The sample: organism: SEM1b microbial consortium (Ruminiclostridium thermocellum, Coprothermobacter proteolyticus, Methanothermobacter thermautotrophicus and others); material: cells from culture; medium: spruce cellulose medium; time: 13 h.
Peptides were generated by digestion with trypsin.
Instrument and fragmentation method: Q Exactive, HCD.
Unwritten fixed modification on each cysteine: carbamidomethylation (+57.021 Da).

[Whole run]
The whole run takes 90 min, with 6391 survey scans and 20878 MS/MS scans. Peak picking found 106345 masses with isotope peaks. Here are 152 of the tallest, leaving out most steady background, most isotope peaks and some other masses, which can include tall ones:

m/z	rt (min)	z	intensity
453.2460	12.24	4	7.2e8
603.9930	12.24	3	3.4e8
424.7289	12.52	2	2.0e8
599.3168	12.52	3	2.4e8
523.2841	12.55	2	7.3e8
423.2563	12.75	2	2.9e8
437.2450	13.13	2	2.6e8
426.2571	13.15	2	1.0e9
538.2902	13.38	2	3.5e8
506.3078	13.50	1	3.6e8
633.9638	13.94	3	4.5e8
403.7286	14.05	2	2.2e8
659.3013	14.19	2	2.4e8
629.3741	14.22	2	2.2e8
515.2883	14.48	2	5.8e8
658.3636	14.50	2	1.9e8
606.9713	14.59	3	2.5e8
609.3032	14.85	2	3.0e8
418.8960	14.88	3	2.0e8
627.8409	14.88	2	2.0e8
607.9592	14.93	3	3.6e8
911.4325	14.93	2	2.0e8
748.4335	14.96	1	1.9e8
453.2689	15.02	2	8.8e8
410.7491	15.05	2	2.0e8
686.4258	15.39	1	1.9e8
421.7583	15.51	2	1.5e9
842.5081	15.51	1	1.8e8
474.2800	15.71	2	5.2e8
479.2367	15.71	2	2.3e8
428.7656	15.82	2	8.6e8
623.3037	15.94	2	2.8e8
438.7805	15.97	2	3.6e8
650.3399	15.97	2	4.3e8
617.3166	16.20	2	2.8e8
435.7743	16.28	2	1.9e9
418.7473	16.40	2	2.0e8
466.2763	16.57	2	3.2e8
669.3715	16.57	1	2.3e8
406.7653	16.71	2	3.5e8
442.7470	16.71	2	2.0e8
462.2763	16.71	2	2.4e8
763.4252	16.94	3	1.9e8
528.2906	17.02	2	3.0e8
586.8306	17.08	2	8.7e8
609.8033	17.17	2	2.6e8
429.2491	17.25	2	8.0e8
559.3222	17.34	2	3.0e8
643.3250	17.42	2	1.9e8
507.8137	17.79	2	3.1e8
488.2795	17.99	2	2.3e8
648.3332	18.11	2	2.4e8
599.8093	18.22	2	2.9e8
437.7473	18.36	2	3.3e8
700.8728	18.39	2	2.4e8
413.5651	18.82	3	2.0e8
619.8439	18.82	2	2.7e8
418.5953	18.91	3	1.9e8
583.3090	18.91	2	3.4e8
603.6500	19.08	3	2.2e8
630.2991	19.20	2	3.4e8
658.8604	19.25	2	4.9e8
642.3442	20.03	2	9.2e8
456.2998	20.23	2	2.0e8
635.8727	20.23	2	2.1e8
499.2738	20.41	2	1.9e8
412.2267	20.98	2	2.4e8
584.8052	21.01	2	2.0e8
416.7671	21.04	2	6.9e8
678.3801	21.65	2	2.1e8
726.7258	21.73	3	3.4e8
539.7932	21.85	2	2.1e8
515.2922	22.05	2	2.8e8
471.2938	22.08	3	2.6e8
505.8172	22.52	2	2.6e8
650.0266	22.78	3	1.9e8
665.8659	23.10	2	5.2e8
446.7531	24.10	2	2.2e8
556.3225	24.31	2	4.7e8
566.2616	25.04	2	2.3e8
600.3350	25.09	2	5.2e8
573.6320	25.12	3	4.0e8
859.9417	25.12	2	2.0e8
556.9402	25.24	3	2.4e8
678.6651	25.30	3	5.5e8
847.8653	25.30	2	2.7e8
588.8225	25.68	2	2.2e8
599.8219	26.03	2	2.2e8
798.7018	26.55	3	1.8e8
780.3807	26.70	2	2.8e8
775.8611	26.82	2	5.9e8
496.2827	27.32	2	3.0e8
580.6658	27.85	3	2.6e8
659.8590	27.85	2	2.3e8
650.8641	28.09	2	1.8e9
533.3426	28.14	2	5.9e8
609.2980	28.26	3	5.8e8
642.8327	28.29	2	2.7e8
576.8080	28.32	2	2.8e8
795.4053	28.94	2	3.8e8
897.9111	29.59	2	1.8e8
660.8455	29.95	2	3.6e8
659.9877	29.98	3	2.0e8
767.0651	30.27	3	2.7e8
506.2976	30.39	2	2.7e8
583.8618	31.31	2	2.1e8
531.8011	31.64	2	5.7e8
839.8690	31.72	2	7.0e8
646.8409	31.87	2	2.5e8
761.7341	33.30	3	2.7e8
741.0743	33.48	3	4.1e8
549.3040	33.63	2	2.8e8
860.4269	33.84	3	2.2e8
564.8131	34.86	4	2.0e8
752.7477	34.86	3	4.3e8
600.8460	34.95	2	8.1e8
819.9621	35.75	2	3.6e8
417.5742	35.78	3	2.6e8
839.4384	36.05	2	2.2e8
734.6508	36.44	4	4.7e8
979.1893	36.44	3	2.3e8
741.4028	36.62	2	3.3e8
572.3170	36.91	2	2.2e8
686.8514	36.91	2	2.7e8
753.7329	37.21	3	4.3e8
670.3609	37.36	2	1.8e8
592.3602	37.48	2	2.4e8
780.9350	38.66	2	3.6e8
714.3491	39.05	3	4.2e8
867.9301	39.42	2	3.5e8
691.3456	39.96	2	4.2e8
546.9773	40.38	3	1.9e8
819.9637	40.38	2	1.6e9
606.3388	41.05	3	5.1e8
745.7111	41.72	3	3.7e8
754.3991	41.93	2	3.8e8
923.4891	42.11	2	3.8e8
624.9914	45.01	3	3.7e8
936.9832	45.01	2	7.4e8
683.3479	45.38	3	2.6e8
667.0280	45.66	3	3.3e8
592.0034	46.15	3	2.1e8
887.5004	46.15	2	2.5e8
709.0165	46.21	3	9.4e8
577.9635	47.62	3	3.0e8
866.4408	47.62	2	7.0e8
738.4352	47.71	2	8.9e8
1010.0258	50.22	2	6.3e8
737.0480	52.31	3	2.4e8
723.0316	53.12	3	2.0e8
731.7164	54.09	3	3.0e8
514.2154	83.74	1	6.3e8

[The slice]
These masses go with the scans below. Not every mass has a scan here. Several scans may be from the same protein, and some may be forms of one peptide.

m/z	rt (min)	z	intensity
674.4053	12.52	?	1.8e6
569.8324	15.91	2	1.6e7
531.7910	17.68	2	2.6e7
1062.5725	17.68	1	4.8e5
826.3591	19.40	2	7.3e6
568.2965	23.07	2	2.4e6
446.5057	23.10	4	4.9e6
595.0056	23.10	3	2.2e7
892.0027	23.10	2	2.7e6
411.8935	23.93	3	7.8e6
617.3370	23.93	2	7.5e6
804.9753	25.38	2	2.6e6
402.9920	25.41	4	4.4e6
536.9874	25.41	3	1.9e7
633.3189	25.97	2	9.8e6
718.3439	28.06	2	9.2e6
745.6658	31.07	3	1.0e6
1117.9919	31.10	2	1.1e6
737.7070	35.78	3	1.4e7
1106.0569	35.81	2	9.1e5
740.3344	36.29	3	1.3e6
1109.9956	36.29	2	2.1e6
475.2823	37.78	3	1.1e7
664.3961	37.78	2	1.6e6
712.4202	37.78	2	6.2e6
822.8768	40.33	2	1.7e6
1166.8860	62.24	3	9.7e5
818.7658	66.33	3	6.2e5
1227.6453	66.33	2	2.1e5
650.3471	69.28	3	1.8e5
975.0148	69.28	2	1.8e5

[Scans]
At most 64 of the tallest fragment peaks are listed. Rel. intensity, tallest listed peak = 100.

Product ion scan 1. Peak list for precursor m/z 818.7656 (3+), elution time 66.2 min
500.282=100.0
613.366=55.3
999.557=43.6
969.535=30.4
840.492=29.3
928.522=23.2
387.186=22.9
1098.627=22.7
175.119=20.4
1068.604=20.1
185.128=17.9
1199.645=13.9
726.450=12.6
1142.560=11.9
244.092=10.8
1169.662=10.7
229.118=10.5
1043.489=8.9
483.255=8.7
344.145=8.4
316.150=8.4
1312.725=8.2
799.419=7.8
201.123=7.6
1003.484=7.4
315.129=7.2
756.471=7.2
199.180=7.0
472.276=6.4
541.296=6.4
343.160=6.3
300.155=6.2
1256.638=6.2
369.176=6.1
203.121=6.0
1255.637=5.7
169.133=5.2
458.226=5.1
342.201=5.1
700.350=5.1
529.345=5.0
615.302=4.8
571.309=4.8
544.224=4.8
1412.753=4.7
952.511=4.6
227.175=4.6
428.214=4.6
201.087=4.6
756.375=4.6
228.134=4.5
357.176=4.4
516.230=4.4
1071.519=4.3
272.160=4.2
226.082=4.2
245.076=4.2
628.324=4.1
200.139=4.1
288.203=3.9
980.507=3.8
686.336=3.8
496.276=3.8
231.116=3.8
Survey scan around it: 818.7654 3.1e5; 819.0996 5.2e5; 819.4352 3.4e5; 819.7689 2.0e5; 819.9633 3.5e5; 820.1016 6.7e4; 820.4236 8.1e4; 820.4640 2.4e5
Shortlist: {"AISDIAEVEDVLMVENIIPVER": "confident"}
Protein: Homoserine dehydrogenase (Cthe_0290, A3DC50, Acetivibrio thermocellus)
Assignments: y4+ at 500.282 | y5+ at 613.366 | y8+ at 969.535 | y7+ at 840.492 | b4+ at 387.186 | y1+ at 175.119 | y9+ at 1068.604 | b2+ at 185.128 | y10+ at 1199.645 | y6+ at 726.450 | b11+ at 1142.560 | int EN at 244.092 | int DI at 229.118 | b10+ at 1043.489 | y4-NH3+ at 483.255 | int VED at 344.145 | int ISD at 316.150 | y11+ at 1312.725 | b8+ at 799.419 | int IS at 201.123 | int II-CO at 199.180 | int VEN at 343.160 | int DIA at 300.155 | b12+ M+1 at 1256.638 | b4-H2O+ at 369.176 | int MV-CO at 203.121 | b12+ at 1255.637 | b7+ at 700.350 | b6+ at 571.309 | y8-NH3+ at 952.511 | int II at 227.175 | int AE at 201.087 | int NI at 228.134 | int ENI at 357.176 | b3+ at 272.160 | int EN-H2O at 226.082 | int ED at 245.076 | int NI-CO at 200.139 | int MV at 231.116

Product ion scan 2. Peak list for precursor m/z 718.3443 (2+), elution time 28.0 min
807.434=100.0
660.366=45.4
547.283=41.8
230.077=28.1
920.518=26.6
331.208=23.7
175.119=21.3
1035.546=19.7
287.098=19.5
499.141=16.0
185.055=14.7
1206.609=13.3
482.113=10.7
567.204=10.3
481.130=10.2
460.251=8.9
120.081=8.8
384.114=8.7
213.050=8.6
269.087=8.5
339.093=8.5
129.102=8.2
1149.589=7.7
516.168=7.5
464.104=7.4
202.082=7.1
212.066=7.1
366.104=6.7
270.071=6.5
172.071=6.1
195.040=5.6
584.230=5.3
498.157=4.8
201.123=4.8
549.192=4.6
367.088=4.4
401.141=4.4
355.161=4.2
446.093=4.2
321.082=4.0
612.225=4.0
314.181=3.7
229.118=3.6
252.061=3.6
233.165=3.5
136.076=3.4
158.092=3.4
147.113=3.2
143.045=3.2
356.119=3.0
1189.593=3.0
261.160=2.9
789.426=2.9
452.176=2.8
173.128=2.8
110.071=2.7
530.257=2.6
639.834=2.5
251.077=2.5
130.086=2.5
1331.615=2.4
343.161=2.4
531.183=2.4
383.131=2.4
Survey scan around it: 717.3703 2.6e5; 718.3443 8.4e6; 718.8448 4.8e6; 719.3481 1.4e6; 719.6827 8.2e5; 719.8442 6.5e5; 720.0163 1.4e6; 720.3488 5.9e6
Shortlist: {"DNGNDIFLSEGVR": "confident"}
Protein: Homoserine dehydrogenase (Cthe_0290, A3DC50, Acetivibrio thermocellus)
Assignments: y7+ at 807.434 | y6+ at 660.366 | y5+ at 547.283 | b2+ at 230.077 | y8+ at 920.518 | y3+ at 331.208 | y1+ at 175.119 | y9+ at 1035.546 | b3+ at 287.098 | b5-NH3+ at 499.141 | y11+ at 1206.609 | y4+ at 460.251 | Imm-F at 120.081 | b4-NH3+ at 384.114 | b2-NH3+ at 213.050 | b3-H2O+ at 269.087 | y10+ at 1149.589 | b5+ at 516.168 | a2+ at 202.082 | b2-H2O+ at 212.066 | b3-NH3+ at 270.071 | int NG at 172.071 | b5-H2O+ at 498.157 | int LS at 201.123 | b4+ at 401.141 | b6-NH3+ at 612.225 | y3-NH3+ at 314.181 | int DI at 229.118 | int IF-CO at 233.165 | y1-NH3+ at 158.092 | y11-NH3+ at 1189.593 | int IF at 261.160 | y7-H2O+ at 789.426 | int LS-CO at 173.128 | y5-NH3+ at 530.257 | int NDI at 343.161 | b4-H2O+ at 383.131

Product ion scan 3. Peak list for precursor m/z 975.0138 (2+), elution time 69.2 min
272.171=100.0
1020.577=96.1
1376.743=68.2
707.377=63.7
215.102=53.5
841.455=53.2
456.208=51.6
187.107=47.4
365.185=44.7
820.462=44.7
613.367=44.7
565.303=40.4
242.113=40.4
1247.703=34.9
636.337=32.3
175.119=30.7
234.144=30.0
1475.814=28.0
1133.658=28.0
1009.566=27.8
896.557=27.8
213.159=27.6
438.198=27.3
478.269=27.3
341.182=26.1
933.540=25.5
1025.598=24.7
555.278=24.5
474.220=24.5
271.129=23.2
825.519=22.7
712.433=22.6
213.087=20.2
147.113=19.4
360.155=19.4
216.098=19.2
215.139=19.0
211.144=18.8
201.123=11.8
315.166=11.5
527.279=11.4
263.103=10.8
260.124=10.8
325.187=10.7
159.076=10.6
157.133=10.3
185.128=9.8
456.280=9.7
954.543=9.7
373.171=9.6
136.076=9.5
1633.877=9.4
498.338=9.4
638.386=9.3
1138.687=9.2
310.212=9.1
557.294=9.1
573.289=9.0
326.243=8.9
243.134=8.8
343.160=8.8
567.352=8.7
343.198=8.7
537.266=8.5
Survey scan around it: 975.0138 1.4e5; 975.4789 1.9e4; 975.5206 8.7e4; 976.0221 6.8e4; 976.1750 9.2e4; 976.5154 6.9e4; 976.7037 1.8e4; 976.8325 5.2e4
Shortlist: {"DVTGTVENISLIAASIMSK": "confident"}
Protein: Pyrimidine-nucleoside phosphorylase (pdp, L7VRC3, Thermoclostridium stercorarium)
Assignments: y10+ at 1020.577 | y13+ at 1376.743 | y7+ at 707.377 | b2+ at 215.102 | b5-H2O+ at 456.208 | a2+ at 187.107 | y3+ at 365.185 | y8+ at 820.462 | y5+ at 565.303 | int TGT-H2O at 242.113 | y12+ at 1247.703 | y6+ at 636.337 | y2+ at 234.144 | y14+ at 1475.814 | y11+ at 1133.658 | y4+ at 478.269 | y9+ at 933.540 | b6-H2O+ at 555.278 | b5+ at 474.220 | y1+ at 147.113 | int VT at 201.123 | int NIS at 315.166 | int TGT at 260.124 | int TG at 159.076 | int IA-CO at 157.133 | int IA at 185.128 | b4+ at 373.171 | y16+ at 1633.877 | b6+ at 573.289 | int VEN at 343.160 | int IAAS at 343.198

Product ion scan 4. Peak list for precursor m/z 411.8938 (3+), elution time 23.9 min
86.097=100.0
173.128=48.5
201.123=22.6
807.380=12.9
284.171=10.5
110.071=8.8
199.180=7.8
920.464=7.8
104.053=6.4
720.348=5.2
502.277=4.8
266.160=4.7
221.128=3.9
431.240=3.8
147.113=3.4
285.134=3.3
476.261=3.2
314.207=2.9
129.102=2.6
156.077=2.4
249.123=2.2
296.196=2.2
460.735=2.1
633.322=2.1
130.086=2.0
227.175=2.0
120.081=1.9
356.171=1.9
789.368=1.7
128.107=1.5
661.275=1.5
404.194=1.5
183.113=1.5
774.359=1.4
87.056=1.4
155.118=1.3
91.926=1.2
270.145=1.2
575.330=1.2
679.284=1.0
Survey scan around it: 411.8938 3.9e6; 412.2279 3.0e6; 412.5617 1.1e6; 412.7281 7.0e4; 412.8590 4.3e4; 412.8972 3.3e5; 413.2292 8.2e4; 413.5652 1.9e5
Shortlist: {"ISILSSMAFHK": "confident"}
Protein: Homoserine dehydrogenase (Cthe_0290, A3DC50, Acetivibrio thermocellus)
Assignments: Imm-L/I at 86.097 | a2+ at 173.128 | b2+ at 201.123 | y7+ at 807.380 | y2+ at 284.171 | Imm-H at 110.071 | int IL-CO at 199.180 | y8+ at 920.464 | Imm-M at 104.053 | y6+ at 720.348 | y4+ at 502.277 | y2-H2O+ at 266.160 | y3+ at 431.240 | y1+ at 147.113 | int FH at 285.134 | b3+ at 314.207 | y1-H2O+ at 129.102 | b3-H2O+ at 296.196 | y8++ at 460.735 | y5+ at 633.322 | y1-NH3+ at 130.086 | int IL at 227.175 | Imm-F at 120.081 | int AFH at 356.171 | y7-H2O+ at 789.368 | y7++ at 404.194 | b2-H2O+ at 183.113

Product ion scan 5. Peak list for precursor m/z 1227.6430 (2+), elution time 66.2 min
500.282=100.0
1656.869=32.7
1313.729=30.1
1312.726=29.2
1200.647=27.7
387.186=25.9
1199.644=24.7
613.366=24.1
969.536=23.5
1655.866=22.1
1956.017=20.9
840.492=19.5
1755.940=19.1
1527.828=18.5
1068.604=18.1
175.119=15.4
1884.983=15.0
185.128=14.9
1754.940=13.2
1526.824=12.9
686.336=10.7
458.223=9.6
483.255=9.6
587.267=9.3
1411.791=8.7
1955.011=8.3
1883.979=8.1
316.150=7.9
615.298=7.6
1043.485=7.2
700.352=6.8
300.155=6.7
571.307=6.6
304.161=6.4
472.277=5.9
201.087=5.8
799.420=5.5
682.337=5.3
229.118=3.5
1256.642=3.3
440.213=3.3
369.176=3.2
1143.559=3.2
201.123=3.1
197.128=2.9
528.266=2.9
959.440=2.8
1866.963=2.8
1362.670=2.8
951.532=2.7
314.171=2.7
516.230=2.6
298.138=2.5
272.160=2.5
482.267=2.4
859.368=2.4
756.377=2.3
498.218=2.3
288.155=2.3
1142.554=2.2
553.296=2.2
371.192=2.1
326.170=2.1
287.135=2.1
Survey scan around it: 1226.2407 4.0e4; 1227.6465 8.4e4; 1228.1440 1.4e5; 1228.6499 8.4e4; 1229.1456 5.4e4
Same neutral mass as scan 1, at another charge and at about the same time. Shared peaks include scan 1's y1+, y4+, y5+, y7+, y8+, y9+, y10+ and y11+.
Shortlist: {"AISDIAEVEDVLMVENIIPVER": "confident"}
Protein: Homoserine dehydrogenase (Cthe_0290, A3DC50, Acetivibrio thermocellus)
Assignments: y4+ at 500.282 | y14+ M+1 at 1656.869 | y11+ M+1 at 1313.729 | y11+ at 1312.726 | y10+ M+1 at 1200.647 | b4+ at 387.186 | y10+ at 1199.644 | y5+ at 613.366 | y8+ at 969.536 | y14+ at 1655.866 | y7+ at 840.492 | y15+ M+1 at 1755.940 | y13+ M+1 at 1527.828 | y9+ at 1068.604 | y1+ at 175.119 | y16+ M+1 at 1884.983 | b2+ at 185.128 | y15+ at 1754.940 | y13+ at 1526.824 | y4-NH3+ at 483.255 | y12+ at 1411.791 | b18+ at 1955.011 | y16+ at 1883.979 | int ISD at 316.150 | b10+ at 1043.485 | b7+ at 700.352 | int DIA at 300.155 | b6+ at 571.307 | y2+ at 304.161 | int AE at 201.087 | b8+ at 799.420 | b7-H2O+ at 682.337 | int DI at 229.118 | b4-H2O+ at 369.176 | int IS at 201.123 | int PV at 197.128 | y16-NH3+ at 1866.963 | y8-H2O+ at 951.532 | int IAE at 314.171 | int ISD-H2O at 298.138 | b3+ at 272.160 | b11+ at 1142.554 | b6-H2O+ at 553.296 | int PVE at 326.170 | y2-NH3+ at 287.135

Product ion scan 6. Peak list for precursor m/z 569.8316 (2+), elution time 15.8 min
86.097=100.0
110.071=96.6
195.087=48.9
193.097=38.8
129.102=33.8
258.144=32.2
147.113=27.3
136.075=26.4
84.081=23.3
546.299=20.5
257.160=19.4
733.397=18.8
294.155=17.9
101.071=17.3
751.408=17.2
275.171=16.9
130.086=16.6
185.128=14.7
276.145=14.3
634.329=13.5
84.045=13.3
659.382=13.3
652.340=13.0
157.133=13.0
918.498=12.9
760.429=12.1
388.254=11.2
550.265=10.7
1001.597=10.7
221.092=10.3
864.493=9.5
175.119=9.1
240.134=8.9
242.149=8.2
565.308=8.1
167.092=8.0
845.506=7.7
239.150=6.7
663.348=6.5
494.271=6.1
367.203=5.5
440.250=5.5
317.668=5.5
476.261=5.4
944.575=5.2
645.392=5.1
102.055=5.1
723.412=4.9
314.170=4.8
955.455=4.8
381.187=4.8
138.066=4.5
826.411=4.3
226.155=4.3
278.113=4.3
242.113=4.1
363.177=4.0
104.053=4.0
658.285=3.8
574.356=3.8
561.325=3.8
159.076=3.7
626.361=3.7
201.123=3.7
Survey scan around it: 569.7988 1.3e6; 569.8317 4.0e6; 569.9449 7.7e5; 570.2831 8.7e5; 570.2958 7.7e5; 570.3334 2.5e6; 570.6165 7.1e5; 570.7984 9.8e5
Shortlist: {"HGVSIASVIQK": "confident"}
Protein: Homoserine dehydrogenase (Cthe_0290, A3DC50, Acetivibrio thermocellus)
Assignments: Imm-L/I at 86.097 | Imm-H at 110.071 | b2+ at 195.087 | y1-H2O+ at 129.102 | y2-NH3+ at 258.144 | y1+ at 147.113 | Imm-K-NH3 at 84.081 | y2-H2O+ at 257.160 | b8-H2O+ at 733.397 | b3+ at 294.155 | Imm-Q at 101.071 | b8+ at 751.408 | y2+ at 275.171 | y1-NH3+ at 130.086 | b3-H2O+ at 276.145 | b7-H2O+ at 634.329 | Imm-Q-NH3 at 84.045 | b7+ at 652.340 | y3+ at 388.254 | y10+ at 1001.597 | b9+ at 864.493 | int IQ at 242.149 | b6+ at 565.308 | a2+ at 167.092 | y8+ at 845.506 | b5+ at 494.271 | b8-H2O++ at 367.203 | b7-H2O++ at 317.668 | b5-H2O+ at 476.261 | y9+ at 944.575 | y6+ at 645.392 | a8+ at 723.412 | b4+ at 381.187 | b4-H2O+ at 363.177 | y5+ at 574.356 | int AS at 159.076 | int SI at 201.123
Likely co-fragmented peptide: LAEYIGSCVK [z=2] - b2+ at 185.128 | b3+ at 314.170 | y5+ at 550.265 | y6+ at 663.348 | y7+ at 826.411 | y8+ at 955.455

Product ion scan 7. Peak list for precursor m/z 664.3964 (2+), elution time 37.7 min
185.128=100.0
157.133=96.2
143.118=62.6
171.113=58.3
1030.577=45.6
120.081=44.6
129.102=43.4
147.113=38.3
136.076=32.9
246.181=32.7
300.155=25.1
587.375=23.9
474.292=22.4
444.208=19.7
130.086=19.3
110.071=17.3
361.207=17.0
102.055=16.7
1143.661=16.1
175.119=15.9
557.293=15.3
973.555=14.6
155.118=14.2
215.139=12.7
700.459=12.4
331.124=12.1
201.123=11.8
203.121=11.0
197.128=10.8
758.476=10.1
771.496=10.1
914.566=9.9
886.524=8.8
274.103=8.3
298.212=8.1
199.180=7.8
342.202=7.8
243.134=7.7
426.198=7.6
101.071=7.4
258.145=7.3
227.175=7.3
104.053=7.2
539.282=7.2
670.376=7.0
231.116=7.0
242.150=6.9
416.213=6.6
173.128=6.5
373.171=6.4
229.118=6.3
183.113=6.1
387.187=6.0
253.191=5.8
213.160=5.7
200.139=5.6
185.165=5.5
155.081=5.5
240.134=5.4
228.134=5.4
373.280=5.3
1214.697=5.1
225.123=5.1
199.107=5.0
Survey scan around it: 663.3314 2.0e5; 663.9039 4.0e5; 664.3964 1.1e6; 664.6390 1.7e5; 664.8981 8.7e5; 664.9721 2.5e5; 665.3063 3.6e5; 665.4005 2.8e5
Shortlist: unassigned

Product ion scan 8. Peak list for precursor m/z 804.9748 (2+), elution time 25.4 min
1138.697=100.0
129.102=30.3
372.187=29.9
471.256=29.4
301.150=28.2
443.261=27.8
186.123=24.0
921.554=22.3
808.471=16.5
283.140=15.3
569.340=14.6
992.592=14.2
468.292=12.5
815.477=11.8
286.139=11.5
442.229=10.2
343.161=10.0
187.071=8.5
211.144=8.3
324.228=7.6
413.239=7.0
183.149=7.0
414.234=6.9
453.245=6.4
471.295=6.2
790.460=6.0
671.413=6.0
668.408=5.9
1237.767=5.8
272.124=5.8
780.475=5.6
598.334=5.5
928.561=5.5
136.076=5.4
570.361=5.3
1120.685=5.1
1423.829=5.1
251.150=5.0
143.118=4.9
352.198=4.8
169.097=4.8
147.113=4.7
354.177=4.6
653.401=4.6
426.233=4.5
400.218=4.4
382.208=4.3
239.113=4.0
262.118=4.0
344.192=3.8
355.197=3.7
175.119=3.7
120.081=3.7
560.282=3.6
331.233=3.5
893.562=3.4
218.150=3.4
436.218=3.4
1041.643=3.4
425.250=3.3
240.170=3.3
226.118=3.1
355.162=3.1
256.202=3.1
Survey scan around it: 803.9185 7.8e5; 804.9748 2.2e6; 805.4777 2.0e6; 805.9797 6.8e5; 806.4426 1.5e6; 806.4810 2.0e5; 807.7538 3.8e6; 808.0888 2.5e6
Shortlist: {"GKDAVPLIFVTHLAK": "confident"}
Protein: Homoserine dehydrogenase (Cthe_0290, A3DC50, Acetivibrio thermocellus)
Assignments: y10+ at 1138.697 | y1-H2O+ at 129.102 | b4+ at 372.187 | b5+ at 471.256 | b3+ at 301.150 | a5+ at 443.261 | b2+ at 186.123 | b3-H2O+ at 283.140 | y5+ at 569.340 | y4+ at 468.292 | y7+ at 815.477 | int DAV at 286.139 | int DA at 187.071 | int PL at 211.144 | int PLI at 324.228 | int PL-CO at 183.149 | int KDAV at 414.234 | b5-H2O+ at 453.245 | int PLIF at 471.295 | int PLIFVT at 671.413 | y6+ at 668.408 | y11+ at 1237.767 | y8+ at 928.561 | int PLIFV at 570.361 | y10-H2O+ at 1120.685 | y13+ at 1423.829 | int HL at 251.150 | int THL at 352.198 | b2-NH3+ at 169.097 | y1+ at 147.113 | b4-H2O+ at 354.177 | int TH at 239.113 | a4+ at 344.192 | Imm-F at 120.081 | y3+ at 331.233 | y2+ at 218.150 | y9+ at 1041.643 | b4-NH3+ at 355.162

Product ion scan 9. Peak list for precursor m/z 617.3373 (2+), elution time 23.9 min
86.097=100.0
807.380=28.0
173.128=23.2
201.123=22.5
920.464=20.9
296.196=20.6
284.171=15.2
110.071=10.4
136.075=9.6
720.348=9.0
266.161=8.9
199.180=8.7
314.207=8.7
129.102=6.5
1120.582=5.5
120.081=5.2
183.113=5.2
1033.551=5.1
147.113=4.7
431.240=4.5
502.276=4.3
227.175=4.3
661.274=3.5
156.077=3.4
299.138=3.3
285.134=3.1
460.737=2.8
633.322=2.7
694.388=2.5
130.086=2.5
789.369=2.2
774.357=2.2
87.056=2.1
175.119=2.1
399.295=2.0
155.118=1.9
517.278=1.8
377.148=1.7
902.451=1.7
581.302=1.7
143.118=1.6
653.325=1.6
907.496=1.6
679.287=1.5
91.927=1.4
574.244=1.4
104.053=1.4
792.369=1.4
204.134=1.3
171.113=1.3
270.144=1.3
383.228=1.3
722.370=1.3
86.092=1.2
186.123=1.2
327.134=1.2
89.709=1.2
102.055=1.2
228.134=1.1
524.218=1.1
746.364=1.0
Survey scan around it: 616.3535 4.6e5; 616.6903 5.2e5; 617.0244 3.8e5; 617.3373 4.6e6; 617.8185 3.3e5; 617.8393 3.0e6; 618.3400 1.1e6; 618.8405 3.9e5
Same neutral mass as scan 4, in a different charge state and at about the same time. Shared peaks include scan 4's y2+, y3+, y4+, y5+, y6+, y7+, y8+ and y8++.
Shortlist: {"ISILSSMAFHK": "confident"}
Protein: Homoserine dehydrogenase (Cthe_0290, A3DC50, Acetivibrio thermocellus)
Assignments: Imm-L/I at 86.097 | y7+ at 807.380 | a2+ at 173.128 | b2+ at 201.123 | y8+ at 920.464 | b3-H2O+ at 296.196 | y2+ at 284.171 | Imm-H at 110.071 | y6+ at 720.348 | y2-H2O+ at 266.161 | int IL-CO at 199.180 | b3+ at 314.207 | y1-H2O+ at 129.102 | y10+ at 1120.582 | Imm-F at 120.081 | b2-H2O+ at 183.113 | y9+ at 1033.551 | y1+ at 147.113 | y3+ at 431.240 | y4+ at 502.276 | int IL at 227.175 | int FH at 285.134 | y8++ at 460.737 | y5+ at 633.322 | y1-NH3+ at 130.086 | y7-H2O+ at 789.369 | y9++ at 517.278 | int SSMA at 377.148 | y8-H2O+ at 902.451 | Imm-M at 104.053

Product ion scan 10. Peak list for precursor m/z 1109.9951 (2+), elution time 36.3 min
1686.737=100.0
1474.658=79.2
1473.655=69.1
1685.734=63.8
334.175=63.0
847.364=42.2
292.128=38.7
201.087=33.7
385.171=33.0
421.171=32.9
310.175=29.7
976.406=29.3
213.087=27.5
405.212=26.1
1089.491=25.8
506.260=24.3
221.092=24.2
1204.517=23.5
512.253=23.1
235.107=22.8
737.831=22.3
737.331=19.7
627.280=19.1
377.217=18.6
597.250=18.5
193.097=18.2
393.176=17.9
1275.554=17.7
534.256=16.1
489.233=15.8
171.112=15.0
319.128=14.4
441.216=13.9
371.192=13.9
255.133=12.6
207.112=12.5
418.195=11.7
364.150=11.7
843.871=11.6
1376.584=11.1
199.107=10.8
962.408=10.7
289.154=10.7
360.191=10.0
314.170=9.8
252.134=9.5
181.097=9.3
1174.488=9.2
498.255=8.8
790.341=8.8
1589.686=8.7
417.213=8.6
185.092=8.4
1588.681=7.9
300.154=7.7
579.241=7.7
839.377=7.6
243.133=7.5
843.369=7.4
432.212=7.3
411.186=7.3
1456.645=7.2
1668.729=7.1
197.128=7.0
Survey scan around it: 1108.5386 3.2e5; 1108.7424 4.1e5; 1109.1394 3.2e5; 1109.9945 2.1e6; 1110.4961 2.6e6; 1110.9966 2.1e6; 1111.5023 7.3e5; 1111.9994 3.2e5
Shortlist: {"LGYAEPDPTADIEGYDAMYK": "confident"}
Protein: Homoserine dehydrogenase (Cthe_0290, A3DC50, Acetivibrio thermocellus)
Assignments: y15+ M+1 at 1686.737 | y13+ M+1 at 1474.658 | y13+ at 1473.655 | y15+ at 1685.734 | b3+ at 334.175 | y7+ at 847.364 | int GYA at 292.128 | int AE at 201.087 | int DPTA at 385.171 | int GYAE at 421.171 | y2+ at 310.175 | y8+ at 976.406 | int PD at 213.087 | b4+ at 405.212 | y9+ at 1089.491 | a5+ at 506.260 | int GY at 221.092 | y10+ at 1204.517 | y4+ at 512.253 | int YA at 235.107 | y13++ M+1 at 737.831 | y13++ at 737.331 | y5+ at 627.280 | a4+ at 377.217 | int PDPTAD at 597.250 | int GY-CO at 193.097 | y11+ at 1275.554 | b5+ at 534.256 | b2+ at 171.112 | y3+ at 441.216 | int YA-CO at 207.112 | int YAE at 364.150 | y15++ M+1 at 843.871 | int PT at 199.107 | int PT-H2O at 181.097 | int PTADI at 498.255 | y6+ at 790.341 | y14+ M+1 at 1589.686 | int PD-CO at 185.092 | y14+ at 1588.681 | int ADI at 300.154 | int IE at 243.133 | y15++ at 843.369 | int PDPT at 411.186

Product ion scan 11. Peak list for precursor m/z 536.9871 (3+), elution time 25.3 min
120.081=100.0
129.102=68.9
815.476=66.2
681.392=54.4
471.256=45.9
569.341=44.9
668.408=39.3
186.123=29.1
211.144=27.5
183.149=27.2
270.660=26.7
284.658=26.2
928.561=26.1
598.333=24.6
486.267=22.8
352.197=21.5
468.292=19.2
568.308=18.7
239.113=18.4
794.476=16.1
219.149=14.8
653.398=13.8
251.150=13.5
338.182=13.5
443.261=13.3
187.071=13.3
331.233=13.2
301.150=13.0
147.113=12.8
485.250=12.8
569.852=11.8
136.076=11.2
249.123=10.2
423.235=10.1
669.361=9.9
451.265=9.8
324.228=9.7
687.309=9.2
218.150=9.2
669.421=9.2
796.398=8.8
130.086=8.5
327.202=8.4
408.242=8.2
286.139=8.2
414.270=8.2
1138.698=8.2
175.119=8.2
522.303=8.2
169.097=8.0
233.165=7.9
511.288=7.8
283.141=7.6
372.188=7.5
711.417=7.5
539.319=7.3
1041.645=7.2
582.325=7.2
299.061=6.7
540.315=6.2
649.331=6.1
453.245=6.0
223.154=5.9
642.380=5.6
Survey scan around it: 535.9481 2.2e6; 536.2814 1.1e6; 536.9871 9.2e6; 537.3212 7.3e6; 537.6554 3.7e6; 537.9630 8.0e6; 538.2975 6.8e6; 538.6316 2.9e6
The same neutral mass as scan 8, in a different charge state and at about the same time. Shared peaks include scan 8's y3+, y4+, y5+, y6+, y7+, y8+, y9+ and y10+.
Shortlist: {"GKDAVPLIFVTHLAK": "confident"}
Protein: Homoserine dehydrogenase (Cthe_0290, A3DC50, Acetivibrio thermocellus)
Assignments: Imm-F at 120.081 | y1-H2O+ at 129.102 | y7+ at 815.476 | b7+ at 681.392 | b5+ at 471.256 | y5+ at 569.341 | y6+ at 668.408 | b2+ at 186.123 | int PL at 211.144 | int PL-CO at 183.149 | b6++ at 284.658 | y8+ at 928.561 | int THL at 352.197 | y4+ at 468.292 | b6+ at 568.308 | int TH at 239.113 | b8+ at 794.476 | a7+ at 653.398 | int HL at 251.150 | int VTH at 338.182 | a5+ at 443.261 | int DA at 187.071 | y3+ at 331.233 | b3+ at 301.150 | y1+ at 147.113 | int FVTH at 485.250 | y10++ at 569.852 | int THLA at 423.235 | y4-NH3+ at 451.265 | int PLI at 324.228 | y2+ at 218.150 | y1-NH3+ at 130.086 | y7++ at 408.242 | int DAV at 286.139 | y10+ at 1138.698 | b2-NH3+ at 169.097 | b3-H2O+ at 283.141 | b4+ at 372.188 | y9+ at 1041.645 | a6+ at 540.315 | b5-H2O+ at 453.245 | int HL-CO at 223.154

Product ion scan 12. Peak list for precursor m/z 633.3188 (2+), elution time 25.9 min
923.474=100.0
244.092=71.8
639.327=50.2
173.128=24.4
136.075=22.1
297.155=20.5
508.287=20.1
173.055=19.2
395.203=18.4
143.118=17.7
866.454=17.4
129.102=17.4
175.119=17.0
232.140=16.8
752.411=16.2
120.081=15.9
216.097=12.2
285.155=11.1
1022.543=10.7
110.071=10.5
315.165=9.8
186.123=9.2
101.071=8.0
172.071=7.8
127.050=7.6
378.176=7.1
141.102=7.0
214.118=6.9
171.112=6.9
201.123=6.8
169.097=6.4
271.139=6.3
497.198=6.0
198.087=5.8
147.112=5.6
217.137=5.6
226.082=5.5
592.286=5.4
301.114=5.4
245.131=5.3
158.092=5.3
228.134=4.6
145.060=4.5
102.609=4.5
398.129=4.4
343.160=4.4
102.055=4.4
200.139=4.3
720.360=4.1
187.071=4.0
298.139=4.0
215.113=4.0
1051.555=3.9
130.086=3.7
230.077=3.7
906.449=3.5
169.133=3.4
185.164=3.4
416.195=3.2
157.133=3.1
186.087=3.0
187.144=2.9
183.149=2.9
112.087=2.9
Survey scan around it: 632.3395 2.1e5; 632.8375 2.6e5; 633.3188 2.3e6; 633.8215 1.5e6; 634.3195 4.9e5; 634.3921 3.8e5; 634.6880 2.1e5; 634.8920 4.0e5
Shortlist: {"GDAVGNIMLYGR": "confident"}
Protein: Homoserine dehydrogenase (Cthe_0290, A3DC50, Acetivibrio thermocellus)
Assignments: y8+ at 923.474 | b3+ at 244.092 | y5+ at 639.327 | Imm-Y at 136.075 | y4+ at 508.287 | b2+ at 173.055 | y3+ at 395.203 | int AV-CO at 143.118 | y7+ at 866.454 | y1+ at 175.119 | y2+ at 232.140 | y6+ at 752.411 | a3+ at 216.097 | int GNI at 285.155 | y9+ at 1022.543 | a4+ at 315.165 | int GN at 172.071 | y3-NH3+ at 378.176 | int AV at 171.112 | int VGN at 271.139 | b6-NH3+ at 497.198 | int IM-CO at 217.137 | b3-H2O+ at 226.082 | int IM at 245.131 | y1-NH3+ at 158.092 | int NI at 228.134 | a2+ at 145.060 | b4+ at 343.160 | int NI-CO at 200.139 | int DA at 187.071 | y2-NH3+ at 215.113 | y8-NH3+ at 906.449 | int GNIM at 416.195 | Imm-R-NH3 at 112.087

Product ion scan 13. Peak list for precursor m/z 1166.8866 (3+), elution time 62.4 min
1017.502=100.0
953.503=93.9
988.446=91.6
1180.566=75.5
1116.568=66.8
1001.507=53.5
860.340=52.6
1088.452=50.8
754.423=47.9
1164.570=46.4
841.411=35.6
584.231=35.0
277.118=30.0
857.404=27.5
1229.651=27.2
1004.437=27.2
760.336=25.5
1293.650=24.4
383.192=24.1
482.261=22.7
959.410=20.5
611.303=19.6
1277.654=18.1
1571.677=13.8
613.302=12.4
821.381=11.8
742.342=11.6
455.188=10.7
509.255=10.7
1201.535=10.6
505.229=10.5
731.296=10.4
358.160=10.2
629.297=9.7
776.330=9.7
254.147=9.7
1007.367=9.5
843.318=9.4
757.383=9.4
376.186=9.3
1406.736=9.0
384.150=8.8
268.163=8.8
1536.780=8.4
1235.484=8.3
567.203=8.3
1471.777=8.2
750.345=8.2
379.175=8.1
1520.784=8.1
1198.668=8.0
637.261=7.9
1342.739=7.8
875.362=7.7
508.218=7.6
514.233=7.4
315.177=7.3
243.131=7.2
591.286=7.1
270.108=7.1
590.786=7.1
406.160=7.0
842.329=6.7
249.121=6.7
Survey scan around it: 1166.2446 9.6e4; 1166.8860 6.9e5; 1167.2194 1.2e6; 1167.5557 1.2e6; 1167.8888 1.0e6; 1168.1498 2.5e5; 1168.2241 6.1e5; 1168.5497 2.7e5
Shortlist: not identified

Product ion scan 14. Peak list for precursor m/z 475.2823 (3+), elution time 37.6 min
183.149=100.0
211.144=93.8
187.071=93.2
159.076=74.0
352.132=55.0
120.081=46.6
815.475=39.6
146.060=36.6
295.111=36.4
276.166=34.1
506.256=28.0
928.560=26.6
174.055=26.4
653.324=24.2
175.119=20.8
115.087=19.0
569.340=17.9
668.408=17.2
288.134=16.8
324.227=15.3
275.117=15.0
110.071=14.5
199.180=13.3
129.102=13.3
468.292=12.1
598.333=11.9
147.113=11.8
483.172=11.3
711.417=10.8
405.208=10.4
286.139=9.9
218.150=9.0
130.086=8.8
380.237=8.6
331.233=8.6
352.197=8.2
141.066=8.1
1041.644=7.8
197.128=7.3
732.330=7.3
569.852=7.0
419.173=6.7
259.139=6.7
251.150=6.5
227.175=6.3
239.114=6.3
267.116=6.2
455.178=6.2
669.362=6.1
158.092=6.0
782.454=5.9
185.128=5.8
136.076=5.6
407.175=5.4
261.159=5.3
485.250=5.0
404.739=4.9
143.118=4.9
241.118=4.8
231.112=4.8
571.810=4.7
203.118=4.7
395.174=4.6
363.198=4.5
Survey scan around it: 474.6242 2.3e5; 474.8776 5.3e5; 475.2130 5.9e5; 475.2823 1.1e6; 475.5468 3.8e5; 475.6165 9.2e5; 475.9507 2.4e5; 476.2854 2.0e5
Compared with scan 8, this peptide measures about 185.11 Da lighter. The peaks in common include that scan's y2+, y3+, y4+, y5+, y6+, y7+, y8+ and y9+. Moved by the same mass: scan 8's b4+ to 187.071 (b2+ here), b5+ to 286.139 (b3+ here).
Shortlist: {"DAVPLIFVTHLAK": "confident"}
Protein: Homoserine dehydrogenase (Cthe_0290, A3DC50, Acetivibrio thermocellus)
Assignments: b2+ at 187.071 | a2+ at 159.076 | Imm-F at 120.081 | y7+ at 815.475 | y5-H2O++ at 276.166 | y8+ at 928.560 | y5+ at 569.340 | y6+ at 668.408 | int PLI at 324.227 | Imm-H at 110.071 | y1-H2O+ at 129.102 | y4+ at 468.292 | y1+ at 147.113 | b3+ at 286.139 | y2+ at 218.150 | y1-NH3+ at 130.086 | y10+++ at 380.237 | y3+ at 331.233 | int THL at 352.197 | y9+ at 1041.644 | y10++ at 569.852 | int FVTH at 485.250

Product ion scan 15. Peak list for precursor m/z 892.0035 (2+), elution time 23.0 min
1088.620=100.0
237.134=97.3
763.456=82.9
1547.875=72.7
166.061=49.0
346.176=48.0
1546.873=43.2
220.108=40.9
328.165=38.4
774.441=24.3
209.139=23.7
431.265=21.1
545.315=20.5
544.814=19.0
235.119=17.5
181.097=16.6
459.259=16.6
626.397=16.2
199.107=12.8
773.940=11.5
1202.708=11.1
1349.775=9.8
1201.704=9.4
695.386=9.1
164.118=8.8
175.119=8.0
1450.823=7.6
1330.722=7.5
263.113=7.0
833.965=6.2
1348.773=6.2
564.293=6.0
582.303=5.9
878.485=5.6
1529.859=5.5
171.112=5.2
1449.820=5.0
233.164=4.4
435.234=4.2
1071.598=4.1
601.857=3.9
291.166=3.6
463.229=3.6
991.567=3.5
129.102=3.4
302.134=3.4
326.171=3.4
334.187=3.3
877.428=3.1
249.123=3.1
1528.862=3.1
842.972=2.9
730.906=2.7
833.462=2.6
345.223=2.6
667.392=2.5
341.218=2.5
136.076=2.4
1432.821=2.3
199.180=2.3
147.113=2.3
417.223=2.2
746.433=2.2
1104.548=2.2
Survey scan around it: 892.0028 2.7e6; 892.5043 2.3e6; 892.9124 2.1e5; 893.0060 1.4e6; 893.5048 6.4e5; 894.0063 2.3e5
Shortlist: {"VHPTFIPLDHPLAAVR": "confident"}
Protein: Homoserine dehydrogenase (Cthe_0290, A3DC50, Acetivibrio thermocellus)
Assignments: y10+ at 1088.620 | b2+ at 237.134 | y7+ at 763.456 | y14+ M+1 at 1547.875 | int PTF at 346.176 | y14+ at 1546.873 | int PTF-H2O at 328.165 | a2+ at 209.139 | y10++ M+1 at 545.315 | y10++ at 544.814 | int HP at 235.119 | int PT-H2O at 181.097 | int PTFI at 459.259 | y6+ at 626.397 | int PT at 199.107 | y14++ at 773.940 | y11+ M+1 at 1202.708 | y12+ M+1 at 1349.775 | y11+ at 1201.704 | b6+ at 695.386 | y1+ at 175.119 | y13+ M+1 at 1450.823 | y12+ at 1348.773 | b5-H2O+ at 564.293 | b5+ at 582.303 | y8+ at 878.485 | y14-H2O+ M+1 at 1529.859 | int AV at 171.112 | y13+ at 1449.820 | b4+ at 435.234 | y10-NH3+ at 1071.598 | int PLDH at 463.229 | y9+ at 991.567 | int PLD at 326.171 | b3+ at 334.187 | int TF at 249.123 | y14-H2O+ at 1528.862 | y15-H2O++ at 833.462 | y3+ at 345.223 | a6+ at 667.392 | b4-H2O+ at 417.223 | y7-NH3+ at 746.433

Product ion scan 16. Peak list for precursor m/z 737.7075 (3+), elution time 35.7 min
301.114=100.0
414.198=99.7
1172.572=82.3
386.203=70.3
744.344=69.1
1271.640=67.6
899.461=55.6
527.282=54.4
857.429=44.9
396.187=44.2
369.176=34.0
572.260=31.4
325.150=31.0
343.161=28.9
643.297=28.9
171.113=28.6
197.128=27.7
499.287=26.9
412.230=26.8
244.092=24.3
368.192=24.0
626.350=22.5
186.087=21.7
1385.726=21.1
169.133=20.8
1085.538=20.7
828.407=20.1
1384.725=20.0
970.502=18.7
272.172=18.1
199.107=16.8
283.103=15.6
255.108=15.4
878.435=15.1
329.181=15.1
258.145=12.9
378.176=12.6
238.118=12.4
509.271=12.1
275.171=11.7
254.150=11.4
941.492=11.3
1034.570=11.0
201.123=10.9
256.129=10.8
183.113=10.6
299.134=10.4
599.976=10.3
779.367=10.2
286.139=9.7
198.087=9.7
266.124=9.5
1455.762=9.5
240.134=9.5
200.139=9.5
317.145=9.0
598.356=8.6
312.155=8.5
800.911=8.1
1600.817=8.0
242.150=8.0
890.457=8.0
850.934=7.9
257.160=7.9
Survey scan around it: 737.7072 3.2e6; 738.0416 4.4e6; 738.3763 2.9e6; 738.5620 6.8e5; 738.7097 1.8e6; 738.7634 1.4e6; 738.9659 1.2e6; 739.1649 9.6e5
Shortlist: {"GAGDLPTGSAIVSDIITACHQK": "confident"}
Protein: Homoserine dehydrogenase (Cthe_0290, A3DC50, Acetivibrio thermocellus)
Assignments: b4+ at 301.114 | b5+ at 414.198 | y10+ at 1172.572 | a5+ at 386.203 | y6+ at 744.344 | y11+ at 1271.640 | y17++ at 899.461 | int PTGSAI at 527.282 | y7+ at 857.429 | b5-H2O+ at 396.187 | y4+ at 572.260 | int PTGS at 343.161 | y5+ at 643.297 | int PT-CO at 171.113 | y3+ at 412.230 | int AGD at 244.092 | b3+ at 186.087 | y12+ M+1 at 1385.726 | y9+ at 1085.538 | y12+ at 1384.725 | int PT at 199.107 | b4-H2O+ at 283.103 | int GSAI at 329.181 | y2-NH3+ at 258.145 | int PTG-H2O at 238.118 | y2+ at 275.171 | int PTG at 256.129 | int GDL at 286.139 | int HQ at 266.124 | y13+ at 1455.762 | int TGSA at 317.145 | y17-H2O++ at 890.457 | y16++ at 850.934 | y2-H2O+ at 257.160

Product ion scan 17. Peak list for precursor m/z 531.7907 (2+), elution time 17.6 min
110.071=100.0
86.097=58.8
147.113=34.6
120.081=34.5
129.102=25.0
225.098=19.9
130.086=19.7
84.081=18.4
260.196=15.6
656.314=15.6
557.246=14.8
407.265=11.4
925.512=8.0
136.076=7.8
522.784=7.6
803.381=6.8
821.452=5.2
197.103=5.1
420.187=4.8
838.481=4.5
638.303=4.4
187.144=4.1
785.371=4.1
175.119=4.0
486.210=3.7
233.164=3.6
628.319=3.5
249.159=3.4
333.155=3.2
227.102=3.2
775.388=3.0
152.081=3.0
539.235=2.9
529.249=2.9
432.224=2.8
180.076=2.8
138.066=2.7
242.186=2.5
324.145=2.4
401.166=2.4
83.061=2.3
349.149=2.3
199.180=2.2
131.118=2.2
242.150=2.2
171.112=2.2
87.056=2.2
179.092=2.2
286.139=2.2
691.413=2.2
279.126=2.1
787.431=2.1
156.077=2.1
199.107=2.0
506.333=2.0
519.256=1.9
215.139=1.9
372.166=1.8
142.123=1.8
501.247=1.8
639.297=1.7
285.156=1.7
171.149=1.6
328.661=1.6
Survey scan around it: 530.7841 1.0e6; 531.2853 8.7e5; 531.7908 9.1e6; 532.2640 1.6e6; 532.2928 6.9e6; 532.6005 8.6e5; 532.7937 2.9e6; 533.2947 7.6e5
Shortlist: {"HSFNAVFLK": "confident"}
Protein: Homoserine dehydrogenase (Cthe_0290, A3DC50, Acetivibrio thermocellus)
Assignments: Imm-H at 110.071 | Imm-L/I at 86.097 | y1+ at 147.113 | Imm-F at 120.081 | y1-H2O+ at 129.102 | b2+ at 225.098 | y1-NH3+ at 130.086 | Imm-K-NH3 at 84.081 | y2+ at 260.196 | b6+ at 656.314 | b5+ at 557.246 | y3+ at 407.265 | y8+ at 925.512 | p-H2O++ at 522.784 | b7+ at 803.381 | y7-NH3+ at 821.452 | a2+ at 197.103 | int SFNA at 420.187 | y7+ at 838.481 | b6-H2O+ at 638.303 | b7-H2O+ at 785.371 | b4+ at 486.210 | a6+ at 628.319 | int FNA at 333.155 | a7+ at 775.388 | b5-H2O+ at 539.235 | a5+ at 529.249 | int FNAV at 432.224 | y2-H2O+ at 242.186 | int SFN at 349.149 | int AV at 171.112 | Imm-N at 87.056 | y6+ at 691.413 | b5++ at 279.126 | y4+ at 506.333 | b3+ at 372.166 | int NAV at 285.156 | b6++ at 328.661

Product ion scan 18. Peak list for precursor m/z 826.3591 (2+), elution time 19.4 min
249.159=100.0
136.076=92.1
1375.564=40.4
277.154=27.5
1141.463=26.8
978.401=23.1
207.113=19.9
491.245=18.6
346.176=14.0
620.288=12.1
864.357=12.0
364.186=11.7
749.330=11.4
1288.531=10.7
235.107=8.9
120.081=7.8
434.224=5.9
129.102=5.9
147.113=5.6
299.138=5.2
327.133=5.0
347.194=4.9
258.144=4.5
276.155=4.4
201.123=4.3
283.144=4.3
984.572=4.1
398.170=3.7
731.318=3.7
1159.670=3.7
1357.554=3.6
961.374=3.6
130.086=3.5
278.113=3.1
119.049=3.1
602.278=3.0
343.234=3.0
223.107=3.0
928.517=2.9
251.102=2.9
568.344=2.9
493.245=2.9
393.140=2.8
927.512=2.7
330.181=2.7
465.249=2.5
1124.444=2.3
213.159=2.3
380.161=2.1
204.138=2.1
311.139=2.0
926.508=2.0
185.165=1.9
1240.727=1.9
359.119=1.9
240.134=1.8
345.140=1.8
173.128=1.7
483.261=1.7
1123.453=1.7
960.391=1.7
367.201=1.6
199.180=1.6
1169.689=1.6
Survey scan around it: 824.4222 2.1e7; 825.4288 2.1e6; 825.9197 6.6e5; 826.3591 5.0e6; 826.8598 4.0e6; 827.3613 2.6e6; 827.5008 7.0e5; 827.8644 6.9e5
Shortlist: {"YISFYNDEEGSAEK": "confident"}
Protein: Homoserine dehydrogenase (Cthe_0290, A3DC50, Acetivibrio thermocellus)
Assignments: a2+ at 249.159 | Imm-Y at 136.076 | y12+ at 1375.564 | b2+ at 277.154 | y10+ at 1141.463 | y9+ at 978.401 | int SF-CO at 207.113 | y5+ at 491.245 | b3-H2O+ at 346.176 | y6+ at 620.288 | y8+ at 864.357 | b3+ at 364.186 | y7+ at 749.330 | y11+ at 1288.531 | int SF at 235.107 | Imm-F at 120.081 | y4+ at 434.224 | y1-H2O+ at 129.102 | y1+ at 147.113 | y3+ at 347.194 | y2-H2O+ at 258.144 | y2+ at 276.155 | int IS at 201.123 | int FY-CO at 283.144 | int SFY at 398.170 | y7-H2O+ at 731.318 | y12-H2O+ at 1357.554 | y9-NH3+ at 961.374 | y1-NH3+ at 130.086 | int YN at 278.113 | y6-H2O+ at 602.278 | b4-H2O+ at 493.245 | int YND at 393.140 | y10-NH3+ at 1124.444 | int SFY-H2O at 380.161 | int FY at 311.139 | int NDE at 359.119 | int EGSA at 345.140 | int IS-CO at 173.128 | y10-H2O+ at 1123.453 | y9-H2O+ at 960.391

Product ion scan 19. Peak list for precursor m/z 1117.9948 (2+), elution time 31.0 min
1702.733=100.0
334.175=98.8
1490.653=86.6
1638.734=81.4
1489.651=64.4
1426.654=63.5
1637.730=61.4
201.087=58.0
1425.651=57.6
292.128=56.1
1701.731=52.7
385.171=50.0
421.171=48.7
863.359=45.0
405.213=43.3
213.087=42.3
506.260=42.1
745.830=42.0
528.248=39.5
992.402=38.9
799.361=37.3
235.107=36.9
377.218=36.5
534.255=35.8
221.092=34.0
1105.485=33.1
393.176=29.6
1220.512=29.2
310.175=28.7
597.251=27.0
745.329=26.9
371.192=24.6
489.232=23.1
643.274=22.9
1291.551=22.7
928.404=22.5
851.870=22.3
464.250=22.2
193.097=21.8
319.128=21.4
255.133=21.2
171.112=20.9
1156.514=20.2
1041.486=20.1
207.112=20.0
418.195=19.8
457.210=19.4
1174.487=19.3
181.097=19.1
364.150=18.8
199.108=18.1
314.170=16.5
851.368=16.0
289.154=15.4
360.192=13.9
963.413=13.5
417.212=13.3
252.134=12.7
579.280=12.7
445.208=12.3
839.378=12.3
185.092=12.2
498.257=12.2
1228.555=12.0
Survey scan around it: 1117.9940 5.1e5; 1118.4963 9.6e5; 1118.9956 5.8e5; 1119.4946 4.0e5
Relative to scan 10, the neutral mass is about 16.00 Da heavier. Recurring here: scan 10's b2+, b3+, b4+, b5+ and y2+. Moved by the same mass: scan 10's y3+ to 457.210, y4+ to 528.248, y5+ to 643.274, y7+ to 863.359, y8+ to 992.402.
Shortlist: {"LGYAEPDPTADIEGYDAM[+15.9949]YK": "confident"}
Protein: Homoserine dehydrogenase (Cthe_0290, A3DC50, Acetivibrio thermocellus)
Assignments: y15+ M+1 at 1702.733 | b3+ at 334.175 | y13+ M+1 at 1490.653 | y15-CH4SO+ M+1 at 1638.734 | y13+ at 1489.651 | y13-CH4SO+ M+1 at 1426.654 | y15-CH4SO+ at 1637.730 | y13-CH4SO+ at 1425.651 | int GYA at 292.128 | y15+ at 1701.731 | int DPTA at 385.171 | int GYAE at 421.171 | y7+ at 863.359 | b4+ at 405.213 | a5+ at 506.260 | y13++ M+1 at 745.830 | y4+ at 528.248 | y8+ at 992.402 | y7-CH4SO+ at 799.361 | a4+ at 377.218 | b5+ at 534.255 | y9+ at 1105.485 | y10+ at 1220.512 | y2+ at 310.175 | int PDPTAD at 597.251 | y13++ at 745.329 | y5+ at 643.274 | y11+ at 1291.551 | y8-CH4SO+ at 928.404 | y15++ M+1 at 851.870 | y4-CH4SO+ at 464.250 | b2+ at 171.112 | y10-CH4SO+ at 1156.514 | y9-CH4SO+ at 1041.486 | y3+ at 457.210 | int YAE at 364.150 | y15++ at 851.368 | y5-CH4SO+ at 579.280 | int PTADI at 498.257

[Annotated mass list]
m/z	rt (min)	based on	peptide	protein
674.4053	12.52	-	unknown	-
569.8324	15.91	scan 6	HGVSIASVIQK	Homoserine dehydrogenase (A3DC50)
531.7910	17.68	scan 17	HSFNAVFLK	Homoserine dehydrogenase (A3DC50)
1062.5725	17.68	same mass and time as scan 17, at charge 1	HSFNAVFLK	Homoserine dehydrogenase (A3DC50)
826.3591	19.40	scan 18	YISFYNDEEGSAEK	Homoserine dehydrogenase (A3DC50)
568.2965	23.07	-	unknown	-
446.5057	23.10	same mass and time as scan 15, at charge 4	VHPTFIPLDHPLAAVR	Homoserine dehydrogenase (A3DC50)
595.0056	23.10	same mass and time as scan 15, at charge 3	VHPTFIPLDHPLAAVR	Homoserine dehydrogenase (A3DC50)
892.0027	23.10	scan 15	VHPTFIPLDHPLAAVR	Homoserine dehydrogenase (A3DC50)
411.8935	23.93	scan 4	ISILSSMAFHK	Homoserine dehydrogenase (A3DC50)
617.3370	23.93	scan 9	ISILSSMAFHK	Homoserine dehydrogenase (A3DC50)
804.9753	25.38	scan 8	GKDAVPLIFVTHLAK	Homoserine dehydrogenase (A3DC50)
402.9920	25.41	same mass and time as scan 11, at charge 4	GKDAVPLIFVTHLAK	Homoserine dehydrogenase (A3DC50)
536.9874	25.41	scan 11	GKDAVPLIFVTHLAK	Homoserine dehydrogenase (A3DC50)
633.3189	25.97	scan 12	GDAVGNIMLYGR	Homoserine dehydrogenase (A3DC50)
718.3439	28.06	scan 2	DNGNDIFLSEGVR	Homoserine dehydrogenase (A3DC50)
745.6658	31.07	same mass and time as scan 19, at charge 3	LGYAEPDPTADIEGYDAM[+15.9949]YK	Homoserine dehydrogenase (A3DC50)
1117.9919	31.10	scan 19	LGYAEPDPTADIEGYDAM[+15.9949]YK	Homoserine dehydrogenase (A3DC50)
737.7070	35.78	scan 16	GAGDLPTGSAIVSDIITACHQK	Homoserine dehydrogenase (A3DC50)
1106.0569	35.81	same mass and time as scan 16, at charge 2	GAGDLPTGSAIVSDIITACHQK	Homoserine dehydrogenase (A3DC50)
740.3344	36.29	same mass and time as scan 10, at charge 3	LGYAEPDPTADIEGYDAMYK	Homoserine dehydrogenase (A3DC50)
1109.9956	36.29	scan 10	LGYAEPDPTADIEGYDAMYK	Homoserine dehydrogenase (A3DC50)
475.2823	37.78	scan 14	DAVPLIFVTHLAK	Homoserine dehydrogenase (A3DC50)
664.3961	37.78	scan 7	unknown	-
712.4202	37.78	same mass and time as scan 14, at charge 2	DAVPLIFVTHLAK	Homoserine dehydrogenase (A3DC50)
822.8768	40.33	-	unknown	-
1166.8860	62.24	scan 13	unknown	-
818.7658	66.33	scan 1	AISDIAEVEDVLMVENIIPVER	Homoserine dehydrogenase (A3DC50)
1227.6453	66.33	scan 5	AISDIAEVEDVLMVENIIPVER	Homoserine dehydrogenase (A3DC50)
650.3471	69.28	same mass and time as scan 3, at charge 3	DVTGTVENISLIAASIMSK	pdp
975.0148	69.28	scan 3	DVTGTVENISLIAASIMSK	pdp

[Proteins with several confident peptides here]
- Scans 1, 2, 4, 5, 6, 8, 9, 10, 11, 12, 14, 15, 16, 17, 18 and 19: 12 peptides of Homoserine dehydrogenase (Cthe_0290, A3DC50, Acetivibrio thermocellus). These scans cover residues 24-36, 186-216, 263-321, 326-339, 373-383, 386-400 and 407-428 of its 428 residues.